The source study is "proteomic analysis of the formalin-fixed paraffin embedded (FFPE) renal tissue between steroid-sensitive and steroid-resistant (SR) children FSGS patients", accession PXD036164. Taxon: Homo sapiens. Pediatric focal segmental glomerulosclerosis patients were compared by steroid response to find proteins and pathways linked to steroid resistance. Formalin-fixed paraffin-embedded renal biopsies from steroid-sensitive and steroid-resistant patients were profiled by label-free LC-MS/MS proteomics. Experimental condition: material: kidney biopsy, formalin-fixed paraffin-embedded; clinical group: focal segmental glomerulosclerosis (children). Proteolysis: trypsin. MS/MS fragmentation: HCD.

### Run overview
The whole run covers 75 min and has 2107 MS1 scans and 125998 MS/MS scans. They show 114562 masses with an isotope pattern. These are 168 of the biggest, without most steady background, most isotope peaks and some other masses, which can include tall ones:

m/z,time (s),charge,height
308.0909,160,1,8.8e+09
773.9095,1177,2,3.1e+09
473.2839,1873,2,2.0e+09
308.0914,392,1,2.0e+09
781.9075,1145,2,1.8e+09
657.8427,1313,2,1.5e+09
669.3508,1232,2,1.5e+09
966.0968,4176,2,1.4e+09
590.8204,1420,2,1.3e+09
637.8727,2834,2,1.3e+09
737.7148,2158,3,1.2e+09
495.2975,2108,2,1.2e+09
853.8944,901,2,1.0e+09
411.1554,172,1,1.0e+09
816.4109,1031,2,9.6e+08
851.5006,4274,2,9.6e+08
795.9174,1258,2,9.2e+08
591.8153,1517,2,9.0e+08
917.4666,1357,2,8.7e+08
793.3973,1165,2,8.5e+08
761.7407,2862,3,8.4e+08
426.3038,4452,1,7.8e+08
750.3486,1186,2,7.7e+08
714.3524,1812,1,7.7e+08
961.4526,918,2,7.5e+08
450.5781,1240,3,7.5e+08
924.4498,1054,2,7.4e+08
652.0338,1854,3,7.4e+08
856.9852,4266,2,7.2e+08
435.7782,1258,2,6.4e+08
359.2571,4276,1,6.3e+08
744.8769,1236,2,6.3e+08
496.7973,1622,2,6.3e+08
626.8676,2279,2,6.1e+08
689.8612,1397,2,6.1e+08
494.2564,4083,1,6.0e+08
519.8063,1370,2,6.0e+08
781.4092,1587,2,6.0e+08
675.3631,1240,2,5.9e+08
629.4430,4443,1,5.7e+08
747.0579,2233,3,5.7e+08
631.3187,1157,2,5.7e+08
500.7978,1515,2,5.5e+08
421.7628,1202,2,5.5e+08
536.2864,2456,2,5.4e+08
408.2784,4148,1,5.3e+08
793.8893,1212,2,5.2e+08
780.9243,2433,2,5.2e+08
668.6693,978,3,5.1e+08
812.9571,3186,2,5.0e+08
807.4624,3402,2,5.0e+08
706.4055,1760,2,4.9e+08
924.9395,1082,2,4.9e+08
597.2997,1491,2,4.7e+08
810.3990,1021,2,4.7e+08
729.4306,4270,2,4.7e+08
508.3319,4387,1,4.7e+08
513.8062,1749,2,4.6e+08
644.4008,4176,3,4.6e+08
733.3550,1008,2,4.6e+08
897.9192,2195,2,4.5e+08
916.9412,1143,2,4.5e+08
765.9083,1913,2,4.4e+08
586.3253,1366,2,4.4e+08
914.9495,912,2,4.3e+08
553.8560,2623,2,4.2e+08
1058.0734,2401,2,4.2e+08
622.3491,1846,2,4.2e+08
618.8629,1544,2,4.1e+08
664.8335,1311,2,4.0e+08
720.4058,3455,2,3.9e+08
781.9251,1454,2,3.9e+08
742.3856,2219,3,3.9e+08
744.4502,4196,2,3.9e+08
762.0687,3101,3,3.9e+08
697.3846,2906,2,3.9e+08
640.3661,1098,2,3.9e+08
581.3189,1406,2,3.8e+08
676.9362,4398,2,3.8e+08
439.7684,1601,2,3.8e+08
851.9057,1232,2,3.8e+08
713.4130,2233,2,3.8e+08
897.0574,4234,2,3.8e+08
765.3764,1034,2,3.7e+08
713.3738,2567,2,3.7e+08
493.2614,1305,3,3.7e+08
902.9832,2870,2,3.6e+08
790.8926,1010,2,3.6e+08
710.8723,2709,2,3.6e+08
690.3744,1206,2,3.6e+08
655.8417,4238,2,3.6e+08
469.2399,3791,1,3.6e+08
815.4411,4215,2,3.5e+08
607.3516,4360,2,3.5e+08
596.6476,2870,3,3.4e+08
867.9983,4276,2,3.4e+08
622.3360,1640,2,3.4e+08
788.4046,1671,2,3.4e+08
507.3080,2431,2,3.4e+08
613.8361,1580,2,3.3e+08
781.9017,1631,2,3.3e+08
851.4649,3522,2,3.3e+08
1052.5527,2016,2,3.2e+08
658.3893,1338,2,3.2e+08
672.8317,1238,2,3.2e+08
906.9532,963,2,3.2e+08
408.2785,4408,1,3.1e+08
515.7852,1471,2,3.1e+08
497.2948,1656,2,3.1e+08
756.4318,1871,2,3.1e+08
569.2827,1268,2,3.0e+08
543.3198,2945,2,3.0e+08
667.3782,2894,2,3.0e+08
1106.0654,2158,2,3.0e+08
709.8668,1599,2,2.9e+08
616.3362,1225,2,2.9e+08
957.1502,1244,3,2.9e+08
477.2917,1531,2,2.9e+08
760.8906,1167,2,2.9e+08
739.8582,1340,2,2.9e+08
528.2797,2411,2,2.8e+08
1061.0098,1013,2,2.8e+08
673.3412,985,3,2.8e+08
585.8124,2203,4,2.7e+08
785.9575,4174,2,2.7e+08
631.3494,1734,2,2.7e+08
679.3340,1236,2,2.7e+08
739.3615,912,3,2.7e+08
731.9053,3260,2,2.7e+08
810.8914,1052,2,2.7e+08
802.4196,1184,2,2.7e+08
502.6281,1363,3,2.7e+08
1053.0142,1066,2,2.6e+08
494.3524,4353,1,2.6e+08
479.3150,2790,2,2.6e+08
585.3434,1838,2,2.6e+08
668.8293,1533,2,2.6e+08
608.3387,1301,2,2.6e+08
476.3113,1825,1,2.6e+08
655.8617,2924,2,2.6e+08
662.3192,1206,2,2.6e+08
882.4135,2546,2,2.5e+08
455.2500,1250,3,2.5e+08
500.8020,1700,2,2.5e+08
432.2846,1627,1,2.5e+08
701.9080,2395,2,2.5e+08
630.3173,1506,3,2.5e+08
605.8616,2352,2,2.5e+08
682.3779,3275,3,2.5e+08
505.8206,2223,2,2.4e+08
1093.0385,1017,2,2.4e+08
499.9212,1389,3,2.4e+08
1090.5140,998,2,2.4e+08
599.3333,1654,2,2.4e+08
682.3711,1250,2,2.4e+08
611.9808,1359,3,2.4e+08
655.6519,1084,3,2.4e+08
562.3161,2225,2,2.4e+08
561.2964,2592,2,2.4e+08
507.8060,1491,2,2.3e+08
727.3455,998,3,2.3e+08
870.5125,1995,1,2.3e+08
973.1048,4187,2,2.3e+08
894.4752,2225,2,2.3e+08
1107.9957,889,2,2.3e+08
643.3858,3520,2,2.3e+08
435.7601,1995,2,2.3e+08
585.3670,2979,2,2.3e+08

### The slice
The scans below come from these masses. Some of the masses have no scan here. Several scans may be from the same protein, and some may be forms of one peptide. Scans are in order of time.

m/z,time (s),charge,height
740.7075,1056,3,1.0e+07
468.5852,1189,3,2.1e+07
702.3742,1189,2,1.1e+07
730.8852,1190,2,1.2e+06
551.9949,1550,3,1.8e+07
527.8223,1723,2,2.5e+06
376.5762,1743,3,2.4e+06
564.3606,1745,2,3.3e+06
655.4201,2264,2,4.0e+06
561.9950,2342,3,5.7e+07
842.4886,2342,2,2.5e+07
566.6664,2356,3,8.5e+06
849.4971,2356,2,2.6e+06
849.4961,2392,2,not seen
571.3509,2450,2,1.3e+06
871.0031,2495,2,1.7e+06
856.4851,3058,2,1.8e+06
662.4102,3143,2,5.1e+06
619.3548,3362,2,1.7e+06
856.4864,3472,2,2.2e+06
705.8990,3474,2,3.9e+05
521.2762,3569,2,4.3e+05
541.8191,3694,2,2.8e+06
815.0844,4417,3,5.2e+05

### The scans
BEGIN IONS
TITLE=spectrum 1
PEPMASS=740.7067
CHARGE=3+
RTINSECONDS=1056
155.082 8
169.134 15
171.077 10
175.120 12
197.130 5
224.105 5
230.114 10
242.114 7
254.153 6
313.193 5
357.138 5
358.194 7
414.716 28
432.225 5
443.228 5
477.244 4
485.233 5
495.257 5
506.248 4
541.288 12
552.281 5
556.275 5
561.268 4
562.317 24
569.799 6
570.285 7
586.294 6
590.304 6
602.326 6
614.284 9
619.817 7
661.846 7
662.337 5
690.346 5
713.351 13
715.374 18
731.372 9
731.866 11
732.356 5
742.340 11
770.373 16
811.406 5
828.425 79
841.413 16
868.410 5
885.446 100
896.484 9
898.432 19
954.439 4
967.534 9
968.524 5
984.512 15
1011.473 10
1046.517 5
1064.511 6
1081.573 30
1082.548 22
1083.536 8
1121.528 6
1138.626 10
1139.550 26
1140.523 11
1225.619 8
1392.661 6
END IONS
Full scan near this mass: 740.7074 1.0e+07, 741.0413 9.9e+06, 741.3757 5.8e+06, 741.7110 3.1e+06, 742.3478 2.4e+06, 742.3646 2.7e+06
Peptide: HNSVRQYTLGEFAREQER, probability 0.90
Protein: Cysteine/serine-rich nuclear protein 3 (CSRNP3, Q8WYN3)
Fragment assignments: 175.120 -> y1; 432.225 -> y3; 561.268 -> y4; 1064.511 -> y8; 1121.528 -> y9; 885.446 -> b7; 443.228 -> b7++; 1046.517 -> y8-H2O; 552.281 -> y9-H2O++; 868.410 -> b7-NH3; 485.233 -> b8-NH3++; 1081.573 -> b9-H2O; 1082.548 -> b9-NH3; 541.288 -> b9-H2O++; 1139.550 -> b10-NH3; 569.799 -> b10-H2O++; 570.285 -> b10-NH3++

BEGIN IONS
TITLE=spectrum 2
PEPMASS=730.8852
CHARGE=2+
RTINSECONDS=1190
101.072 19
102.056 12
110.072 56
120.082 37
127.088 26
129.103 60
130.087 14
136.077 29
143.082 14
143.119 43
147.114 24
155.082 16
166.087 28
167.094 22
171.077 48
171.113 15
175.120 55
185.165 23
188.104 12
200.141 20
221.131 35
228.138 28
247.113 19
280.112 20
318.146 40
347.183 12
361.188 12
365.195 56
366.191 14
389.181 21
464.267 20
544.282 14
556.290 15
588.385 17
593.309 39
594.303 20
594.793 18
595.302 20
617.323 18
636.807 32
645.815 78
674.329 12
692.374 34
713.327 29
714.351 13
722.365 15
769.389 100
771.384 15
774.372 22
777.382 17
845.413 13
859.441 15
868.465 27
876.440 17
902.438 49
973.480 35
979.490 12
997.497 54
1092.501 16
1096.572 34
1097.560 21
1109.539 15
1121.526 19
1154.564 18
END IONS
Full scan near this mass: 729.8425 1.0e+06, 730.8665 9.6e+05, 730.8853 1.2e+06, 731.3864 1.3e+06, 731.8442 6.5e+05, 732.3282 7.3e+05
Peptide: GIH[Carbamidomethyl]VEVPPAEAER, probability 0.40; or [Carbamidomethyl]-GIHVEVPPAEAER, probability 0.25
Protein: Electron transfer flavoprotein subunit beta (ETFB, P38117), if the peptide is right
Fragment assignments, assuming the first: 175.120 -> y1; 769.389 -> y7; 868.465 -> y8; 997.497 -> y9; 1096.572 -> y10; 645.815 -> y11++; 171.113 -> b2; 365.195 -> b3; 464.267 -> b4; 593.309 -> b5; 692.374 -> b6; 979.490 -> y9-H2O; 347.183 -> b3-H2O; 143.119 -> a2; 722.365 -> p-NH3++; 102.056 -> immonium E; 110.072 -> immonium H

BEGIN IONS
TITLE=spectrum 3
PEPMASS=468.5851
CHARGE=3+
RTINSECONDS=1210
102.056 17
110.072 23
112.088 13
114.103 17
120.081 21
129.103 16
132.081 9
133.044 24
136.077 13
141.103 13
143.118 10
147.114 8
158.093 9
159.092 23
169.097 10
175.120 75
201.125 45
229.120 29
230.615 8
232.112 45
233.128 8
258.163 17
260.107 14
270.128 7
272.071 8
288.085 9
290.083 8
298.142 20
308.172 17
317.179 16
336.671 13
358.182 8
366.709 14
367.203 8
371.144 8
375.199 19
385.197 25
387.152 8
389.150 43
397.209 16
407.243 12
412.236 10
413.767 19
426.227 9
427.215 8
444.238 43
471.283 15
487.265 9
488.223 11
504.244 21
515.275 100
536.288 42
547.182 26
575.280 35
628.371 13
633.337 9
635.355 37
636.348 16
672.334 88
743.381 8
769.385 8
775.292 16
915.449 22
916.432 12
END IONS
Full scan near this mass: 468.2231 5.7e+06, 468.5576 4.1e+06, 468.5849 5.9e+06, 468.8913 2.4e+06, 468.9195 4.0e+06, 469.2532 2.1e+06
Peptide: GIHVEVPPAEAER, probability 0.99
Protein: Electron transfer flavoprotein subunit beta (ETFB, P38117)
Fragment assignments: 175.120 -> y1; 375.199 -> y3; 504.244 -> y4; 575.280 -> y5; 672.334 -> y6; 336.671 -> y6++; 769.385 -> y7; 385.197 -> y7++; 308.172 -> b3; 407.243 -> b4; 536.288 -> b5; 635.355 -> b6; 366.709 -> b7++; 515.275 -> b10++; 158.093 -> y1-NH3; 143.118 -> a2; 141.103 -> int PA-CO; 169.097 -> int PA; 201.125 -> int VE-CO; 229.120 -> int VE; 298.142 -> int PAE; 102.056 -> immonium E; 110.072 -> immonium H; 112.088 -> immonium R-NH3

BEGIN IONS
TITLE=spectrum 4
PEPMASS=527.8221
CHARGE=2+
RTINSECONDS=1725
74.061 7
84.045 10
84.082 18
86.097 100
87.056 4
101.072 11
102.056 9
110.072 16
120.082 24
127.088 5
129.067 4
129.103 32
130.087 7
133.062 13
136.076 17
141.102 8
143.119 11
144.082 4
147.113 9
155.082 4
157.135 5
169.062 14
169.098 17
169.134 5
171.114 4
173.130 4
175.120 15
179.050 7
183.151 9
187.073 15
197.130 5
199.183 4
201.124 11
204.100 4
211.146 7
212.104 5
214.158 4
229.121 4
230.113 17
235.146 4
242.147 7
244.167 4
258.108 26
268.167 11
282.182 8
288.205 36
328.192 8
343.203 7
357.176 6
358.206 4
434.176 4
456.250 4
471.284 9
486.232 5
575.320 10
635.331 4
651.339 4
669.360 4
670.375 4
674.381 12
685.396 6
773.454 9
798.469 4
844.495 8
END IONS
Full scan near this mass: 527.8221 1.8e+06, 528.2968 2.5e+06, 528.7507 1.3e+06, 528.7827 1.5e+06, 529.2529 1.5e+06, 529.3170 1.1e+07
Peptide: LPAVVTADLR, probability 0.99
Protein: Electron transfer flavoprotein subunit beta (ETFB, P38117)
Fragment assignments: 175.120 -> y1; 288.205 -> y2; 575.320 -> y5; 674.381 -> y6; 773.454 -> y7; 844.495 -> y8; 211.146 -> b2; 282.182 -> b3; 183.151 -> a2; 268.167 -> int PAV; 74.061 -> immonium T; 86.097 -> immonium L/I

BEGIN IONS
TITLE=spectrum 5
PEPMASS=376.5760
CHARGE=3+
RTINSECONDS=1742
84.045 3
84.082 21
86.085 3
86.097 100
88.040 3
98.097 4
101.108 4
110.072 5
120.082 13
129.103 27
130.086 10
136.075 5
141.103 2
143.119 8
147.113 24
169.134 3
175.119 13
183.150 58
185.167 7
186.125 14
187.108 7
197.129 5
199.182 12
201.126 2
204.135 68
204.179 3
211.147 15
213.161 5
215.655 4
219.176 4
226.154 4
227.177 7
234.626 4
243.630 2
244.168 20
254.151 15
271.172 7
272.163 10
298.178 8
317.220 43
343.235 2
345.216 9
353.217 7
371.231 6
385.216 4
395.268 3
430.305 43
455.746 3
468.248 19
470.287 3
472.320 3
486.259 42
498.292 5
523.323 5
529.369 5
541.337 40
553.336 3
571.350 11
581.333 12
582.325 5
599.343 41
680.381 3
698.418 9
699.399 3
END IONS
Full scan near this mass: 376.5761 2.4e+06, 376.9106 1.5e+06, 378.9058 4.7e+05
Peptide: EK[Methyl]VDLVLLGK, probability 0.65; or E[Methyl]KVDLVLLGK, probability 0.25
Protein: Electron transfer flavoprotein subunit beta (ETFB, P38117)
Fragment assignments, assuming the first: 147.113 -> y1; 204.135 -> y2; 317.220 -> y3; 430.305 -> y4; 215.655 -> y4++; 529.369 -> y5; 272.163 -> b2; 371.231 -> b3; 486.259 -> b4; 243.630 -> b4++; 599.343 -> b5; 698.418 -> b6; 129.103 -> y1-H2O; 130.086 -> y1-NH3; 186.125 -> y2-H2O; 187.108 -> y2-NH3; 254.151 -> b2-H2O; 353.217 -> b3-H2O; 468.248 -> b4-H2O; 234.626 -> b4-H2O++; 581.333 -> b5-H2O; 244.168 -> a2; 343.235 -> a3; 571.350 -> a5; 185.167 -> int LV-CO; 199.182 -> int LL-CO; 213.161 -> int LV; 227.177 -> int LL; 84.045 -> immonium E-H2O; 84.082 -> immonium K-NH3; 86.097 -> immonium L/I; 88.040 -> immonium D; 101.108 -> immonium K

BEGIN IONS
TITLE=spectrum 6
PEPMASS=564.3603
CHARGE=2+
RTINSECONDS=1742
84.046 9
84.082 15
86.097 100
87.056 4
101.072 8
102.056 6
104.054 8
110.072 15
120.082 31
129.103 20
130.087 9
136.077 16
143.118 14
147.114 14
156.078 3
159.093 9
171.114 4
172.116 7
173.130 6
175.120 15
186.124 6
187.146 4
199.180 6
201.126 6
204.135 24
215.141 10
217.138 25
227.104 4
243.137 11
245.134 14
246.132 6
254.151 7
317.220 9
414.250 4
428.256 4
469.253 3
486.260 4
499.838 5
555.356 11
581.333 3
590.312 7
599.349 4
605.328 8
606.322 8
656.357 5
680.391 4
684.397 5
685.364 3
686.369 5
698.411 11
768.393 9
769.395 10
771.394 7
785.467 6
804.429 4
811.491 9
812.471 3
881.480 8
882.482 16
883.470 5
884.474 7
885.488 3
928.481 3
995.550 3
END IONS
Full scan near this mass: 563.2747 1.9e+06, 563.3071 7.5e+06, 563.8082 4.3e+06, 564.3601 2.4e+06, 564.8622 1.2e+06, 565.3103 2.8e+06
Peptide: EK[Methyl]VDLVLLGK, probability 0.80
Protein: Electron transfer flavoprotein subunit beta (ETFB, P38117), if the peptide is right
Fragment assignments: 147.114 -> y1; 204.135 -> y2; 317.220 -> y3; 499.838 -> y9++; 486.260 -> b4; 599.349 -> b5; 698.411 -> b6; 811.491 -> b7; 129.103 -> y1-H2O; 130.087 -> y1-NH3; 186.124 -> y2-H2O; 254.151 -> b2-H2O; 581.333 -> b5-H2O; 102.056 -> a1; 555.356 -> p-H2O++; 84.046 -> immonium E-H2O; 84.082 -> immonium K-NH3; 86.097 -> immonium L/I

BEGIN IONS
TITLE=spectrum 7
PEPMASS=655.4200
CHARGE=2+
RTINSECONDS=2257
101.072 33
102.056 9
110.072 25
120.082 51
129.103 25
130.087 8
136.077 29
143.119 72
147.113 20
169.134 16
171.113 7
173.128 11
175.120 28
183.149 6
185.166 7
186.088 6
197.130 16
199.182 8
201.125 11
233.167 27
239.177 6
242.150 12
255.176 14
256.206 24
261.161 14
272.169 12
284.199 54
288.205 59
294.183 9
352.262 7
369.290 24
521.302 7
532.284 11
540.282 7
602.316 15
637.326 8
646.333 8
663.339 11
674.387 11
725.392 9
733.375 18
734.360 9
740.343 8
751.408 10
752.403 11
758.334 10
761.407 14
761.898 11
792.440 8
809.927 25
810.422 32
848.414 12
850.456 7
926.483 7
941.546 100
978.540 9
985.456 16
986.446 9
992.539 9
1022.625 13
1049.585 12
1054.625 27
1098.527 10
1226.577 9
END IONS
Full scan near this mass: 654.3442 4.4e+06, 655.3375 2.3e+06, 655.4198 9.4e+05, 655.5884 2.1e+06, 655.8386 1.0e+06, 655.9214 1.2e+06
Peptide: LK[Methyl]LPAVVTADLR, probability 0.40
Protein: Electron transfer flavoprotein subunit beta (ETFB, P38117), if the peptide is right
Fragment assignments: 175.120 -> y1; 288.205 -> y2; 674.387 -> y6; 941.546 -> y9; 1054.625 -> y10; 256.206 -> b2; 369.290 -> b3; 1022.625 -> b10; 239.177 -> b2-NH3; 352.262 -> b3-NH3

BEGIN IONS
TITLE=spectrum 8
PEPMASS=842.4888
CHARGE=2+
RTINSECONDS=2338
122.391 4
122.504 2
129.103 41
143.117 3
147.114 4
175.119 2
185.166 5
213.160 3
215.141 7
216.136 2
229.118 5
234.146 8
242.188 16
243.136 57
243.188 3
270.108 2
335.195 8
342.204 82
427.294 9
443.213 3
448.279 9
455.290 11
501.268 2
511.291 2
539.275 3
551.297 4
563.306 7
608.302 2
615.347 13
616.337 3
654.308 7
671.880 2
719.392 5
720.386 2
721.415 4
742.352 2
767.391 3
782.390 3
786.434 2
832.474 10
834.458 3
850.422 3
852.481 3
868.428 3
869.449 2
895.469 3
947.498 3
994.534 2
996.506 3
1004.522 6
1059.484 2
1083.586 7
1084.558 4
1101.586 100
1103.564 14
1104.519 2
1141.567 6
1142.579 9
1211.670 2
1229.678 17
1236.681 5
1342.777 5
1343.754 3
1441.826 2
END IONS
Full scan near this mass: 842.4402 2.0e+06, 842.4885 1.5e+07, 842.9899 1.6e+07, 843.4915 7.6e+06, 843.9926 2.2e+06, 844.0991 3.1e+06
Peptide: IEVIKPGDLGVDLTSK, probability 0.99
Protein: Electron transfer flavoprotein subunit beta (ETFB, P38117)
Fragment assignments: 147.114 -> y1; 234.146 -> y2; 335.195 -> y3; 448.279 -> y4; 563.306 -> y5; 719.392 -> y7; 832.474 -> y8; 947.498 -> y9; 1004.522 -> y10; 1101.586 -> y11; 551.297 -> y11++; 1229.678 -> y12; 615.347 -> y12++; 1342.777 -> y13; 671.880 -> y13++; 1441.826 -> y14; 721.415 -> y14++; 243.136 -> b2; 342.204 -> b3; 455.290 -> b4; 852.481 -> b8; 1236.681 -> b12; 129.103 -> y1-H2O; 216.136 -> y2-H2O; 1083.586 -> y11-H2O; 1084.558 -> y11-NH3; 1211.670 -> y12-H2O; 834.458 -> b8-H2O; 215.141 -> a2; 427.294 -> a4; 185.166 -> int VI-CO; 213.160 -> int VI; 229.118 -> int EV; 242.188 -> int IK; 270.108 -> int PGD

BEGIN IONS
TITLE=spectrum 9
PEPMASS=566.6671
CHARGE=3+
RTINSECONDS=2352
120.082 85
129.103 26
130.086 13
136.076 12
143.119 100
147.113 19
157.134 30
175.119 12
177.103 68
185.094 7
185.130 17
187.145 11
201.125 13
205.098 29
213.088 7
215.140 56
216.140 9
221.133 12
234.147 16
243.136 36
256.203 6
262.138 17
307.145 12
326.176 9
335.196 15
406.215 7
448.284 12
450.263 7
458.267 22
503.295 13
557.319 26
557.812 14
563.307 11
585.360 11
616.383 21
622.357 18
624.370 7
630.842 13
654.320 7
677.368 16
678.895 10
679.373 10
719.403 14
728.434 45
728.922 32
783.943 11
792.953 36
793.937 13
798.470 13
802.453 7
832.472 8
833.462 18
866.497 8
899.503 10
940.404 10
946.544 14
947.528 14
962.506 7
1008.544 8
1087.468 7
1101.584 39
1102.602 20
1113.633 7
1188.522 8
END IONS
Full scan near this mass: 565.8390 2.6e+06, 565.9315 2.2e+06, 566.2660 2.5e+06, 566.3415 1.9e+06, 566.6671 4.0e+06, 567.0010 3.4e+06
Against scan 8, the neutral mass is about 14.02 Da heavier. Shared peaks include scan 8's y1, y2, y3, y4, y5, y7, y8 and y11. Moved by the same mass, divided by the ion's charge: that scan's b8 to 866.497, y12++ to 622.357, y13++ to 678.895, y14++ to 728.434.
Peptide: IEVIK[Methyl]PGDLGVDLTSK, probability 0.90
Protein: Electron transfer flavoprotein subunit beta (ETFB, P38117)
Fragment assignments: 147.113 -> y1; 234.147 -> y2; 335.196 -> y3; 448.284 -> y4; 563.307 -> y5; 719.403 -> y7; 832.472 -> y8; 947.528 -> y9; 1101.584 -> y11; 622.357 -> y12++; 678.895 -> y13++; 728.434 -> y14++; 792.953 -> y15++; 243.136 -> b2; 866.497 -> b8; 129.103 -> y1-H2O; 130.086 -> y1-NH3; 783.943 -> y15-H2O++; 215.140 -> a2

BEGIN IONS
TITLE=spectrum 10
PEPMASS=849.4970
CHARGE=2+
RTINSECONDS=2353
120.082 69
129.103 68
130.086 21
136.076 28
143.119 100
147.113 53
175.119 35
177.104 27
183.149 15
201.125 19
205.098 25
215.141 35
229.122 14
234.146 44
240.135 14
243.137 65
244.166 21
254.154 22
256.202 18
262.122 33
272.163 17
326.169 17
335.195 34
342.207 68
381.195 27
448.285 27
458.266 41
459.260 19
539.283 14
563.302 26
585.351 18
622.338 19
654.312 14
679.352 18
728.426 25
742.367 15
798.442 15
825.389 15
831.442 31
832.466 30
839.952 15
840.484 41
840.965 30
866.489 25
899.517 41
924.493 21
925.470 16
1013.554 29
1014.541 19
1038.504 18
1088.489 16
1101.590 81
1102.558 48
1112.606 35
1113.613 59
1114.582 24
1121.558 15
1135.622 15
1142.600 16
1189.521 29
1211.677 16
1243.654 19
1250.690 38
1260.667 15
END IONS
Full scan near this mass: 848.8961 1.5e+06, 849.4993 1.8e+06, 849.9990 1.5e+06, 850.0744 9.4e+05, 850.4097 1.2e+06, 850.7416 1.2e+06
The same neutral mass as scan 9, at another charge and at about the same time. Shared peaks include that scan's y1, y2, y3, y4, y5, y8, y11 and y14++.
Peptide: IEVIK[Methyl]PGDLGVDLTSK, probability 0.85
Protein: Electron transfer flavoprotein subunit beta (ETFB, P38117)
Fragment assignments: 147.113 -> y1; 234.146 -> y2; 335.195 -> y3; 448.285 -> y4; 563.302 -> y5; 832.466 -> y8; 1101.590 -> y11; 622.338 -> y12++; 728.426 -> y14++; 243.137 -> b2; 342.207 -> b3; 866.489 -> b8; 1250.690 -> b12; 129.103 -> y1-H2O; 130.086 -> y1-NH3; 215.141 -> a2; 840.484 -> p-H2O++; 840.965 -> p-NH3++; 539.283 -> int PGDLGV

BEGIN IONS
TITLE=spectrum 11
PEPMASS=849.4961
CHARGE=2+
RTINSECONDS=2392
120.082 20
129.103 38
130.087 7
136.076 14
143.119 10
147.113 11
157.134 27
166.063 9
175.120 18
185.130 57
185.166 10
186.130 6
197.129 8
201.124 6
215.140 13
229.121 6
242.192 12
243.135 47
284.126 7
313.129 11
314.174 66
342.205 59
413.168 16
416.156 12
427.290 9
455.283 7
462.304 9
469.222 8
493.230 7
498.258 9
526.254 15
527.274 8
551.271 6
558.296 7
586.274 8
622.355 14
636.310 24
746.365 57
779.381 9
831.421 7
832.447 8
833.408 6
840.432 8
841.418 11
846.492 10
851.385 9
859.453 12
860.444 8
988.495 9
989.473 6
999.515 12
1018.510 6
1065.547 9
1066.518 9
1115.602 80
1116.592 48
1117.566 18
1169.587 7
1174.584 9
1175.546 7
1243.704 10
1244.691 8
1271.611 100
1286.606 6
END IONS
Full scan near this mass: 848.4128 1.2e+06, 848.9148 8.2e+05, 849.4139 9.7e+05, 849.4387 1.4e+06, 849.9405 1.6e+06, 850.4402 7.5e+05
Peptide: not identified

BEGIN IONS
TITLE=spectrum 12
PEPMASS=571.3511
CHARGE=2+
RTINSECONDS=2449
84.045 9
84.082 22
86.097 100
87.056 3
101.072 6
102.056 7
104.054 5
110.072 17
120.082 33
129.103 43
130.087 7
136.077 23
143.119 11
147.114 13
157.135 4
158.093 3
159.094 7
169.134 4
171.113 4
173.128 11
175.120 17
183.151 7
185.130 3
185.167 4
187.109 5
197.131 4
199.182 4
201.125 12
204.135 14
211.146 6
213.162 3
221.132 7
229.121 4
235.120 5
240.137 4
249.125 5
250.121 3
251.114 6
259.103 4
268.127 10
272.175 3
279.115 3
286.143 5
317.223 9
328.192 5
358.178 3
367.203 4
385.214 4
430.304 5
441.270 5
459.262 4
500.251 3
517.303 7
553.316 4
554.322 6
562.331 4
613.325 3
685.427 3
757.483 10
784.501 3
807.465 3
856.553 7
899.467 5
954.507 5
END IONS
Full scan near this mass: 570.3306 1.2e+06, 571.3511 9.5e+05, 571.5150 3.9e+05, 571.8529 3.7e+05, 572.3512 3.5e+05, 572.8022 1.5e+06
Peptide: [Formyl]-EKVDLVLLGK, probability 0.75; or EK[Formyl]VDLVLLGK, probability 0.15
Protein: Electron transfer flavoprotein subunit beta (ETFB, P38117)
Fragment assignments, assuming the first: 147.114 -> y1; 204.135 -> y2; 317.223 -> y3; 430.304 -> y4; 757.483 -> y7; 856.553 -> y8; 286.143 -> b2; 385.214 -> b3; 613.325 -> b5; 129.103 -> y1-H2O; 130.087 -> y1-NH3; 187.109 -> y2-NH3; 268.127 -> b2-H2O; 367.203 -> b3-H2O; 807.465 -> b7-H2O; 562.331 -> p-H2O++; 328.192 -> int VDL; 84.045 -> immonium E-H2O; 84.082 -> immonium K-NH3; 86.097 -> immonium L/I; 102.056 -> immonium E

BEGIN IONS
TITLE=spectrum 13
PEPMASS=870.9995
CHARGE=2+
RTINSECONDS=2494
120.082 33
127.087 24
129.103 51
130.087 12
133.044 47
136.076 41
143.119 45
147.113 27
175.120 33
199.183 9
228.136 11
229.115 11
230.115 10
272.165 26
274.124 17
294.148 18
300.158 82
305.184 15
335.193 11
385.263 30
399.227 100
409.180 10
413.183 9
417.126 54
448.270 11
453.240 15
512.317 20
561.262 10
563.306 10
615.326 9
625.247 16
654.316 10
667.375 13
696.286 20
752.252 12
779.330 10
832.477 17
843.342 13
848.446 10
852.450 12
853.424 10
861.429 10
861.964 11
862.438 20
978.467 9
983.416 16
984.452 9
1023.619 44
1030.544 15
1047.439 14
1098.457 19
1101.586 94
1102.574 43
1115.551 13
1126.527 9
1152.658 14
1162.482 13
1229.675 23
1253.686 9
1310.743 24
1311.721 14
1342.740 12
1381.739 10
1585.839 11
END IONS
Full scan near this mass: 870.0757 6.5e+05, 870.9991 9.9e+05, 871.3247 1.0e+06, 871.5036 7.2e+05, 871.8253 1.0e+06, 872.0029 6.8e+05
Relative to scan 8, this peptide measures about 57.02 Da heavier. Shared peaks include that scan's y1, y3, y4, y5, y8, y11 and y12. Moved by the same mass: scan 8's b2 to 300.158, b3 to 399.227, b4 to 512.317.
Peptide: [Carbamidomethyl]-IEVIKPGDLGVDLTSK, probability 0.70
Protein: Electron transfer flavoprotein subunit beta (ETFB, P38117), if the peptide is right
Fragment assignments: 147.113 -> y1; 335.193 -> y3; 448.270 -> y4; 563.306 -> y5; 832.477 -> y8; 1101.586 -> y11; 1229.675 -> y12; 1342.740 -> y13; 300.158 -> b2; 399.227 -> b3; 512.317 -> b4; 129.103 -> y1-H2O; 130.087 -> y1-NH3; 143.119 -> a1; 272.165 -> a2

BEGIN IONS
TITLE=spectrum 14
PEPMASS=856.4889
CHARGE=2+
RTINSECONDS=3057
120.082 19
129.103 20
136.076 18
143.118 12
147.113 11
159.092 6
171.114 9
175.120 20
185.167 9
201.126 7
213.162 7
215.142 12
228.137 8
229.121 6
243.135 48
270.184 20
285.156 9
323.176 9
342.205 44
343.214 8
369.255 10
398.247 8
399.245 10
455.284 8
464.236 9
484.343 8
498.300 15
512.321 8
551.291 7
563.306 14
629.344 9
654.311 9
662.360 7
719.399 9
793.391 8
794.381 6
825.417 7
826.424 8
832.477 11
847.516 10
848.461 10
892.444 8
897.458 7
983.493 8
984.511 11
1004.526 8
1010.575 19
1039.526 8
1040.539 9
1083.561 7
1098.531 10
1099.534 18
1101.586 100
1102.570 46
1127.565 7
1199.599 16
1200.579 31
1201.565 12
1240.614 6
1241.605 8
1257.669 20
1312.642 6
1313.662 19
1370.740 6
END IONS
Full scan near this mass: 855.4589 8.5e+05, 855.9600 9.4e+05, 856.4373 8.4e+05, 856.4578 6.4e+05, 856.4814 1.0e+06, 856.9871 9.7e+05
Against scan 8, the neutral mass is about 28.00 Da heavier. The peaks in common include scan 8's b4, y1, y5, y7, y8, y10, y11 and y11++. Shifted by that mass, divided by the ion's charge: scan 8's y12 to 1257.669, y12++ to 629.344.
Peptide: IEVIK[Formyl]PGDLGVDLTSK, probability 0.90
Protein: Electron transfer flavoprotein subunit beta (ETFB, P38117)
Fragment assignments: 147.113 -> y1; 563.306 -> y5; 662.360 -> y6; 719.399 -> y7; 832.477 -> y8; 1004.526 -> y10; 1101.586 -> y11; 551.291 -> y11++; 1257.669 -> y12; 629.344 -> y12++; 1370.740 -> y13; 243.135 -> b2; 342.205 -> b3; 455.284 -> b4; 129.103 -> y1-H2O; 1083.561 -> y11-H2O; 215.142 -> a2; 270.184 -> int LGV

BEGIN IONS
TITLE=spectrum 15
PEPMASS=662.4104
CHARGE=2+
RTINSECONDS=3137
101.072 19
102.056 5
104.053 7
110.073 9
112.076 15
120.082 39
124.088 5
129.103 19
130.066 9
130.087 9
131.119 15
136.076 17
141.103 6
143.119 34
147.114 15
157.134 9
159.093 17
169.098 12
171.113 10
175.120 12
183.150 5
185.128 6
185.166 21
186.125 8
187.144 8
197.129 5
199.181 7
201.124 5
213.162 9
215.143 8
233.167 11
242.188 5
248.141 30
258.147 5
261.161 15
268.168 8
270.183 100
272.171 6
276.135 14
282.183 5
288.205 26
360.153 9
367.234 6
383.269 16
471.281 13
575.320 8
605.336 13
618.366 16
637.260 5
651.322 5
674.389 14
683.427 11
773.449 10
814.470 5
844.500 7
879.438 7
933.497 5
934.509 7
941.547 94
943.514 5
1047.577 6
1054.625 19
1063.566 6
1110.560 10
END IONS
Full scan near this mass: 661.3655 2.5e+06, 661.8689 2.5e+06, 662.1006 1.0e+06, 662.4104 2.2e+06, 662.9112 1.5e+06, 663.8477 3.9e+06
Compared with scan 4, the neutral mass is about 269.18 Da heavier. Shared peaks include that scan's y1, y2, y5, y6, y7 and y8.
Peptide: LK[Formyl]LPAVVTADLR, probability 0.70; or [Formyl]-LKLPAVVTADLR, probability 0.20
Protein: Electron transfer flavoprotein subunit beta (ETFB, P38117)
Fragment assignments, assuming the first: 175.120 -> y1; 288.205 -> y2; 575.320 -> y5; 674.389 -> y6; 773.449 -> y7; 844.500 -> y8; 941.547 -> y9; 471.281 -> y9++; 1054.625 -> y10; 270.183 -> b2; 383.269 -> b3; 242.188 -> a2; 268.168 -> int PAV; 282.183 -> int LPA

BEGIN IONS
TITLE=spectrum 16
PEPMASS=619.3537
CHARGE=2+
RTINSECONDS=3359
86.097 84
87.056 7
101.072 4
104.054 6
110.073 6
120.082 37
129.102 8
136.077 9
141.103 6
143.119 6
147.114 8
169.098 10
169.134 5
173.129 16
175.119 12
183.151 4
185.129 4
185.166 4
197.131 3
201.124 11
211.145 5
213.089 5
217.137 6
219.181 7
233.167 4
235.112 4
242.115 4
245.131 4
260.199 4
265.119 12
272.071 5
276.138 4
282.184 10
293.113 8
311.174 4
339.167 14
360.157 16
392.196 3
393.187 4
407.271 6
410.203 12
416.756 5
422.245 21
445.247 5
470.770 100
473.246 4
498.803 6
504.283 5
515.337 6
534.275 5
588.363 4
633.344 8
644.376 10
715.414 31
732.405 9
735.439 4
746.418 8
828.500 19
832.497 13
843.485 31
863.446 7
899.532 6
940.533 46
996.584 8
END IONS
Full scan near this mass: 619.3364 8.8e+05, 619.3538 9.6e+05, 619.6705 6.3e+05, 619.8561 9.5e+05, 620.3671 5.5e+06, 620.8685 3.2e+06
Peptide: [Formyl]-VNPALAELNLR, probability 0.90
Protein: Ribonuclease inhibitor (RNH1, P13489)
Fragment assignments: 175.119 -> y1; 515.337 -> y4; 644.376 -> y5; 715.414 -> y6; 828.500 -> y7; 899.532 -> y8; 996.584 -> y9; 498.803 -> y9++; 242.115 -> b2; 339.167 -> b3; 410.203 -> b4; 392.196 -> b4-H2O; 393.187 -> b4-NH3; 311.174 -> a3; 282.184 -> int PAL; 86.097 -> immonium L/I; 87.056 -> immonium N

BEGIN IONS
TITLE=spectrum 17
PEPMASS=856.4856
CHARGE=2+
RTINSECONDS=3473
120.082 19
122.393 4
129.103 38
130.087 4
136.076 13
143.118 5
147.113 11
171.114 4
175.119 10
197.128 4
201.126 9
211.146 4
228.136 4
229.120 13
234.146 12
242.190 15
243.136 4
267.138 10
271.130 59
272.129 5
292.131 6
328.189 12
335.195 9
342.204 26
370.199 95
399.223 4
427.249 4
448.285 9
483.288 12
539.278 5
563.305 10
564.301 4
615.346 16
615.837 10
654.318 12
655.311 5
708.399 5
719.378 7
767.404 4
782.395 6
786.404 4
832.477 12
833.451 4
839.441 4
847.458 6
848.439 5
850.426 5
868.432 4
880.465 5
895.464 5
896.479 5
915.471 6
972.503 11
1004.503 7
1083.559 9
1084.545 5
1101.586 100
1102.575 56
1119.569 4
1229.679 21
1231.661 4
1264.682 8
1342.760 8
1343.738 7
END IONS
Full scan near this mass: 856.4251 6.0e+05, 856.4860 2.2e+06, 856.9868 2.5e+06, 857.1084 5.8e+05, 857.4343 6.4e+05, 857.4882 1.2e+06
Same precursor as scan 14, but 7 min later. A modification may sit on another residue here, which would move the fragments between the two sites. Shared peaks include scan 14's y1, y5, y8 and y11.
Peptide: [Formyl]-IEVIKPGDLGVDLTSK, probability 0.90
Protein: Electron transfer flavoprotein subunit beta (ETFB, P38117)
Fragment assignments: 147.113 -> y1; 234.146 -> y2; 335.195 -> y3; 448.285 -> y4; 563.305 -> y5; 832.477 -> y8; 1101.586 -> y11; 1229.679 -> y12; 615.346 -> y12++; 1342.760 -> y13; 271.130 -> b2; 370.199 -> b3; 483.288 -> b4; 1264.682 -> b12; 129.103 -> y1-H2O; 130.087 -> y1-NH3; 1083.559 -> y11-H2O; 1084.545 -> y11-NH3; 243.136 -> a2; 342.204 -> a3; 143.118 -> int LG-CO; 171.114 -> int LG; 201.126 -> int EV-CO; 229.120 -> int EV; 328.189 -> int VDL

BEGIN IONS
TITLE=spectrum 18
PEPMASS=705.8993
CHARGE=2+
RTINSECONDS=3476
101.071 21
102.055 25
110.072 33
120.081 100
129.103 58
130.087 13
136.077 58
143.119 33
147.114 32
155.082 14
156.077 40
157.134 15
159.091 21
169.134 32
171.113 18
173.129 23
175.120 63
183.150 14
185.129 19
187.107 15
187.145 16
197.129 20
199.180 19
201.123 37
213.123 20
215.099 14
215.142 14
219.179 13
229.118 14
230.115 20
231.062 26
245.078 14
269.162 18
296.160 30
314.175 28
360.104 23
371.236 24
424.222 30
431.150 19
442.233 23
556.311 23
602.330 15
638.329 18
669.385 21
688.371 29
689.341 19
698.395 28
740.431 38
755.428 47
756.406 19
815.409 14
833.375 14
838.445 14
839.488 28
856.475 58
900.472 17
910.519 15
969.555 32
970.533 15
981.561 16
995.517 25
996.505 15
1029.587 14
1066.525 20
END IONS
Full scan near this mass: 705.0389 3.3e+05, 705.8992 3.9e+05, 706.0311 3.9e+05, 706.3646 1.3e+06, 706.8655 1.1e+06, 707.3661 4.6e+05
Peptide: [Formyl]-LATQLTGPVMPVR, probability 0.80
Protein: Large ribosomal subunit protein eL13 (RPL13, P26373), if the peptide is right
Fragment assignments: 175.120 -> y1; 371.236 -> y3; 698.395 -> y6; 755.428 -> y7; 856.475 -> y8; 969.555 -> y9; 213.123 -> b2; 314.175 -> b3; 442.233 -> b4; 838.445 -> y8-H2O; 296.160 -> b3-H2O; 424.222 -> b4-H2O; 185.129 -> a2; 101.071 -> immonium Q

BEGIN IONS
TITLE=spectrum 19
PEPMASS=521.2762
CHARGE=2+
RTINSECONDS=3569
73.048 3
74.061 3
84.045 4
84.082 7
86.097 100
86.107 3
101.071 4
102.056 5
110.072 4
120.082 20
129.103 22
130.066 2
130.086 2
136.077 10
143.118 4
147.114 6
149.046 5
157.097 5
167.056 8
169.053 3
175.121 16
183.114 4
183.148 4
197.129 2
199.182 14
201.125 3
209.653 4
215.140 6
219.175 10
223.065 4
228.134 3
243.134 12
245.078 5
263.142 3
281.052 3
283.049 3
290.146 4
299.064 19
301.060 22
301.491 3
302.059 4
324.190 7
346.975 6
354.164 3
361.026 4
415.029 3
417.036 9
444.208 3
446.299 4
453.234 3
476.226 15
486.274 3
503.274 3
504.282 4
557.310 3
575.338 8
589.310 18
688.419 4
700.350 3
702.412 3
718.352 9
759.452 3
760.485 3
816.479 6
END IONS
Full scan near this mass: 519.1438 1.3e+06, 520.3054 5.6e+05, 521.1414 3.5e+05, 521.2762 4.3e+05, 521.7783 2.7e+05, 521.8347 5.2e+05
Peptide: [Gln->pyro-Glu]-QVLELWDR, probability 0.99
Protein: Transmembrane protein 245 (TMEM245, Q9H330)
Fragment assignments: 175.121 -> y1; 290.146 -> y2; 476.226 -> y3; 589.310 -> y4; 718.352 -> y5; 324.190 -> b3; 453.234 -> b4; 84.045 -> a1; 183.114 -> a2; 86.097 -> immonium L/I; 101.071 -> immonium Q; 102.056 -> immonium E

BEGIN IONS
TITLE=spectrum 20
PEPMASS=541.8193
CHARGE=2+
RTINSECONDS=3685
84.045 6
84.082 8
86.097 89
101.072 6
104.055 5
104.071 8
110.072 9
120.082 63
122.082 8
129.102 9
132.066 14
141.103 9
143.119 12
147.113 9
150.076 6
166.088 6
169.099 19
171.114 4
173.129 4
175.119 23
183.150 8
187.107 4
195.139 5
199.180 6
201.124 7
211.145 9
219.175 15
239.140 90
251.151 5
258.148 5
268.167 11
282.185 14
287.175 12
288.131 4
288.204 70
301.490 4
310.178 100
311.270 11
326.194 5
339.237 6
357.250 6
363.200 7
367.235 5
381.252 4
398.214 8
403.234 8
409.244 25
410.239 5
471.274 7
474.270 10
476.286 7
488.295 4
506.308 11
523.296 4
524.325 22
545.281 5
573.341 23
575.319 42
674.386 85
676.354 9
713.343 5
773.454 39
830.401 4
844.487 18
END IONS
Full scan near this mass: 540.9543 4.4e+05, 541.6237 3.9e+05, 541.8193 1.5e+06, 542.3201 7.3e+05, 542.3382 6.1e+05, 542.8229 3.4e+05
Compared with scan 4, the neutral mass is about 27.99 Da heavier. Recurring here: that scan's y1, y2, y5, y6, y7 and y8. Moved by the same mass: that scan's b2 to 239.140, b3 to 310.178.
Peptide: [Formyl]-LPAVVTADLR, probability 0.85
Protein: Electron transfer flavoprotein subunit beta (ETFB, P38117)
Fragment assignments: 175.119 -> y1; 288.204 -> y2; 403.234 -> y3; 474.270 -> y4; 575.319 -> y5; 674.386 -> y6; 773.454 -> y7; 844.487 -> y8; 471.274 -> y9++; 239.140 -> b2; 310.178 -> b3; 409.244 -> b4; 211.145 -> a2; 282.185 -> a3; 381.252 -> a4; 141.103 -> int PA-CO; 143.119 -> int AV-CO; 169.099 -> int PA; 171.114 -> int AV; 173.129 -> int VT-CO; 201.124 -> int VT; 268.167 -> int PAV; 367.235 -> int PAVV; 86.097 -> immonium L/I

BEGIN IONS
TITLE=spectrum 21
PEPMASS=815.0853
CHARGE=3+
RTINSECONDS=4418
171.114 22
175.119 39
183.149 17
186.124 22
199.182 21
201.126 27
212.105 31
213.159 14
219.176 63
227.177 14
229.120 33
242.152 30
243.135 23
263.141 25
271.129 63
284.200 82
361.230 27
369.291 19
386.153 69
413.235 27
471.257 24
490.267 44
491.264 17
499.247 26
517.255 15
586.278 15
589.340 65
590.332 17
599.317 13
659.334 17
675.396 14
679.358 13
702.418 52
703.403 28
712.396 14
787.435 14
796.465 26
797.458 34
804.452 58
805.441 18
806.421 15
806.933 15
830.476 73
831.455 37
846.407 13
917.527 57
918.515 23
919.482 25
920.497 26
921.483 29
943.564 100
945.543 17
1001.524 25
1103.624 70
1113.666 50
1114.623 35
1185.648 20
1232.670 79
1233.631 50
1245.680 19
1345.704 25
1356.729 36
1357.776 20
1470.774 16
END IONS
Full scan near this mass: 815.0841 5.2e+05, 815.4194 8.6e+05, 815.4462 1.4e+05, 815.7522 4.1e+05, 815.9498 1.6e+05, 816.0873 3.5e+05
Peptide: [Formyl]-ELDLSNNC[Carbamidomethyl]LGDAGILQLVESVR, probability 0.90
Protein: Ribonuclease inhibitor (RNH1, P13489)
Fragment assignments: 175.119 -> y1; 490.267 -> y4; 589.340 -> y5; 702.418 -> y6; 830.476 -> y7; 943.564 -> y8; 1113.666 -> y10; 1356.729 -> y13; 271.129 -> b2; 386.153 -> b3; 499.247 -> b4; 586.278 -> b5; 806.421 -> y15-H2O++; 806.933 -> y15-NH3++; 243.135 -> a2; 242.152 -> int AGI; 284.200 -> int GIL

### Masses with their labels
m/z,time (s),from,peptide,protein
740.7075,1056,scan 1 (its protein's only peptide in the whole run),HNSVRQYTLGEFAREQER,CSRNP3 (rests on one peptide)
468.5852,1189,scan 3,GIHVEVPPAEAER,ETFB
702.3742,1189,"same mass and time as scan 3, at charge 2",GIHVEVPPAEAER,ETFB
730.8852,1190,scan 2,GIH[Carbamidomethyl]VEVPPAEAER (only a guess),"ETFB, if the peptide is right"
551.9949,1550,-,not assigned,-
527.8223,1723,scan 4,LPAVVTADLR,ETFB
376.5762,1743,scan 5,EK[Methyl]VDLVLLGK (site uncertain),ETFB
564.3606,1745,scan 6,EK[Methyl]VDLVLLGK (uncertain),"ETFB, if the peptide is right"
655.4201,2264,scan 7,LK[Methyl]LPAVVTADLR (only a guess),"ETFB, if the peptide is right"
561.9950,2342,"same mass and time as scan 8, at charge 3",IEVIKPGDLGVDLTSK,ETFB
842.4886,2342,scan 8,IEVIKPGDLGVDLTSK,ETFB
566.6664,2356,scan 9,IEVIK[Methyl]PGDLGVDLTSK,ETFB
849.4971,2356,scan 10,IEVIK[Methyl]PGDLGVDLTSK,ETFB
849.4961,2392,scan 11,not assigned,-
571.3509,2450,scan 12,[Formyl]-EKVDLVLLGK (site uncertain),ETFB
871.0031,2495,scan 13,[Carbamidomethyl]-IEVIKPGDLGVDLTSK (uncertain),"ETFB, if the peptide is right"
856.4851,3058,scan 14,IEVIK[Formyl]PGDLGVDLTSK,ETFB
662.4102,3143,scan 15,LK[Formyl]LPAVVTADLR (site uncertain),ETFB
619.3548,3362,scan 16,[Formyl]-VNPALAELNLR,RNH1
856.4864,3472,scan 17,[Formyl]-IEVIKPGDLGVDLTSK,ETFB
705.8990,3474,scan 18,[Formyl]-LATQLTGPVMPVR (uncertain),"RPL13, if the peptide is right"
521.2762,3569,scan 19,[Gln->pyro-Glu]-QVLELWDR,TMEM245
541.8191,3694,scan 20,[Formyl]-LPAVVTADLR,ETFB
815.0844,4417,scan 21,[Formyl]-ELDLSNNC[Carbamidomethyl]LGDAGILQLVESVR,RNH1

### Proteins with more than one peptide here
- Scans 3, 4, 5, 8, 9, 10, 12, 14, 15, 17 and 20: 5 peptides of Electron transfer flavoprotein subunit beta (ETFB, P38117). These scans cover residues 86-98, 115-124, 175-186 and 206-221 of its 255 residues. Scans 2, 6, 7 and 13 may belong here too.
- Scans 16 and 21: 2 peptides of Ribonuclease inhibitor (RNH1, P13489). These scans cover residues 54-64 and 402-423 of its 461 residues.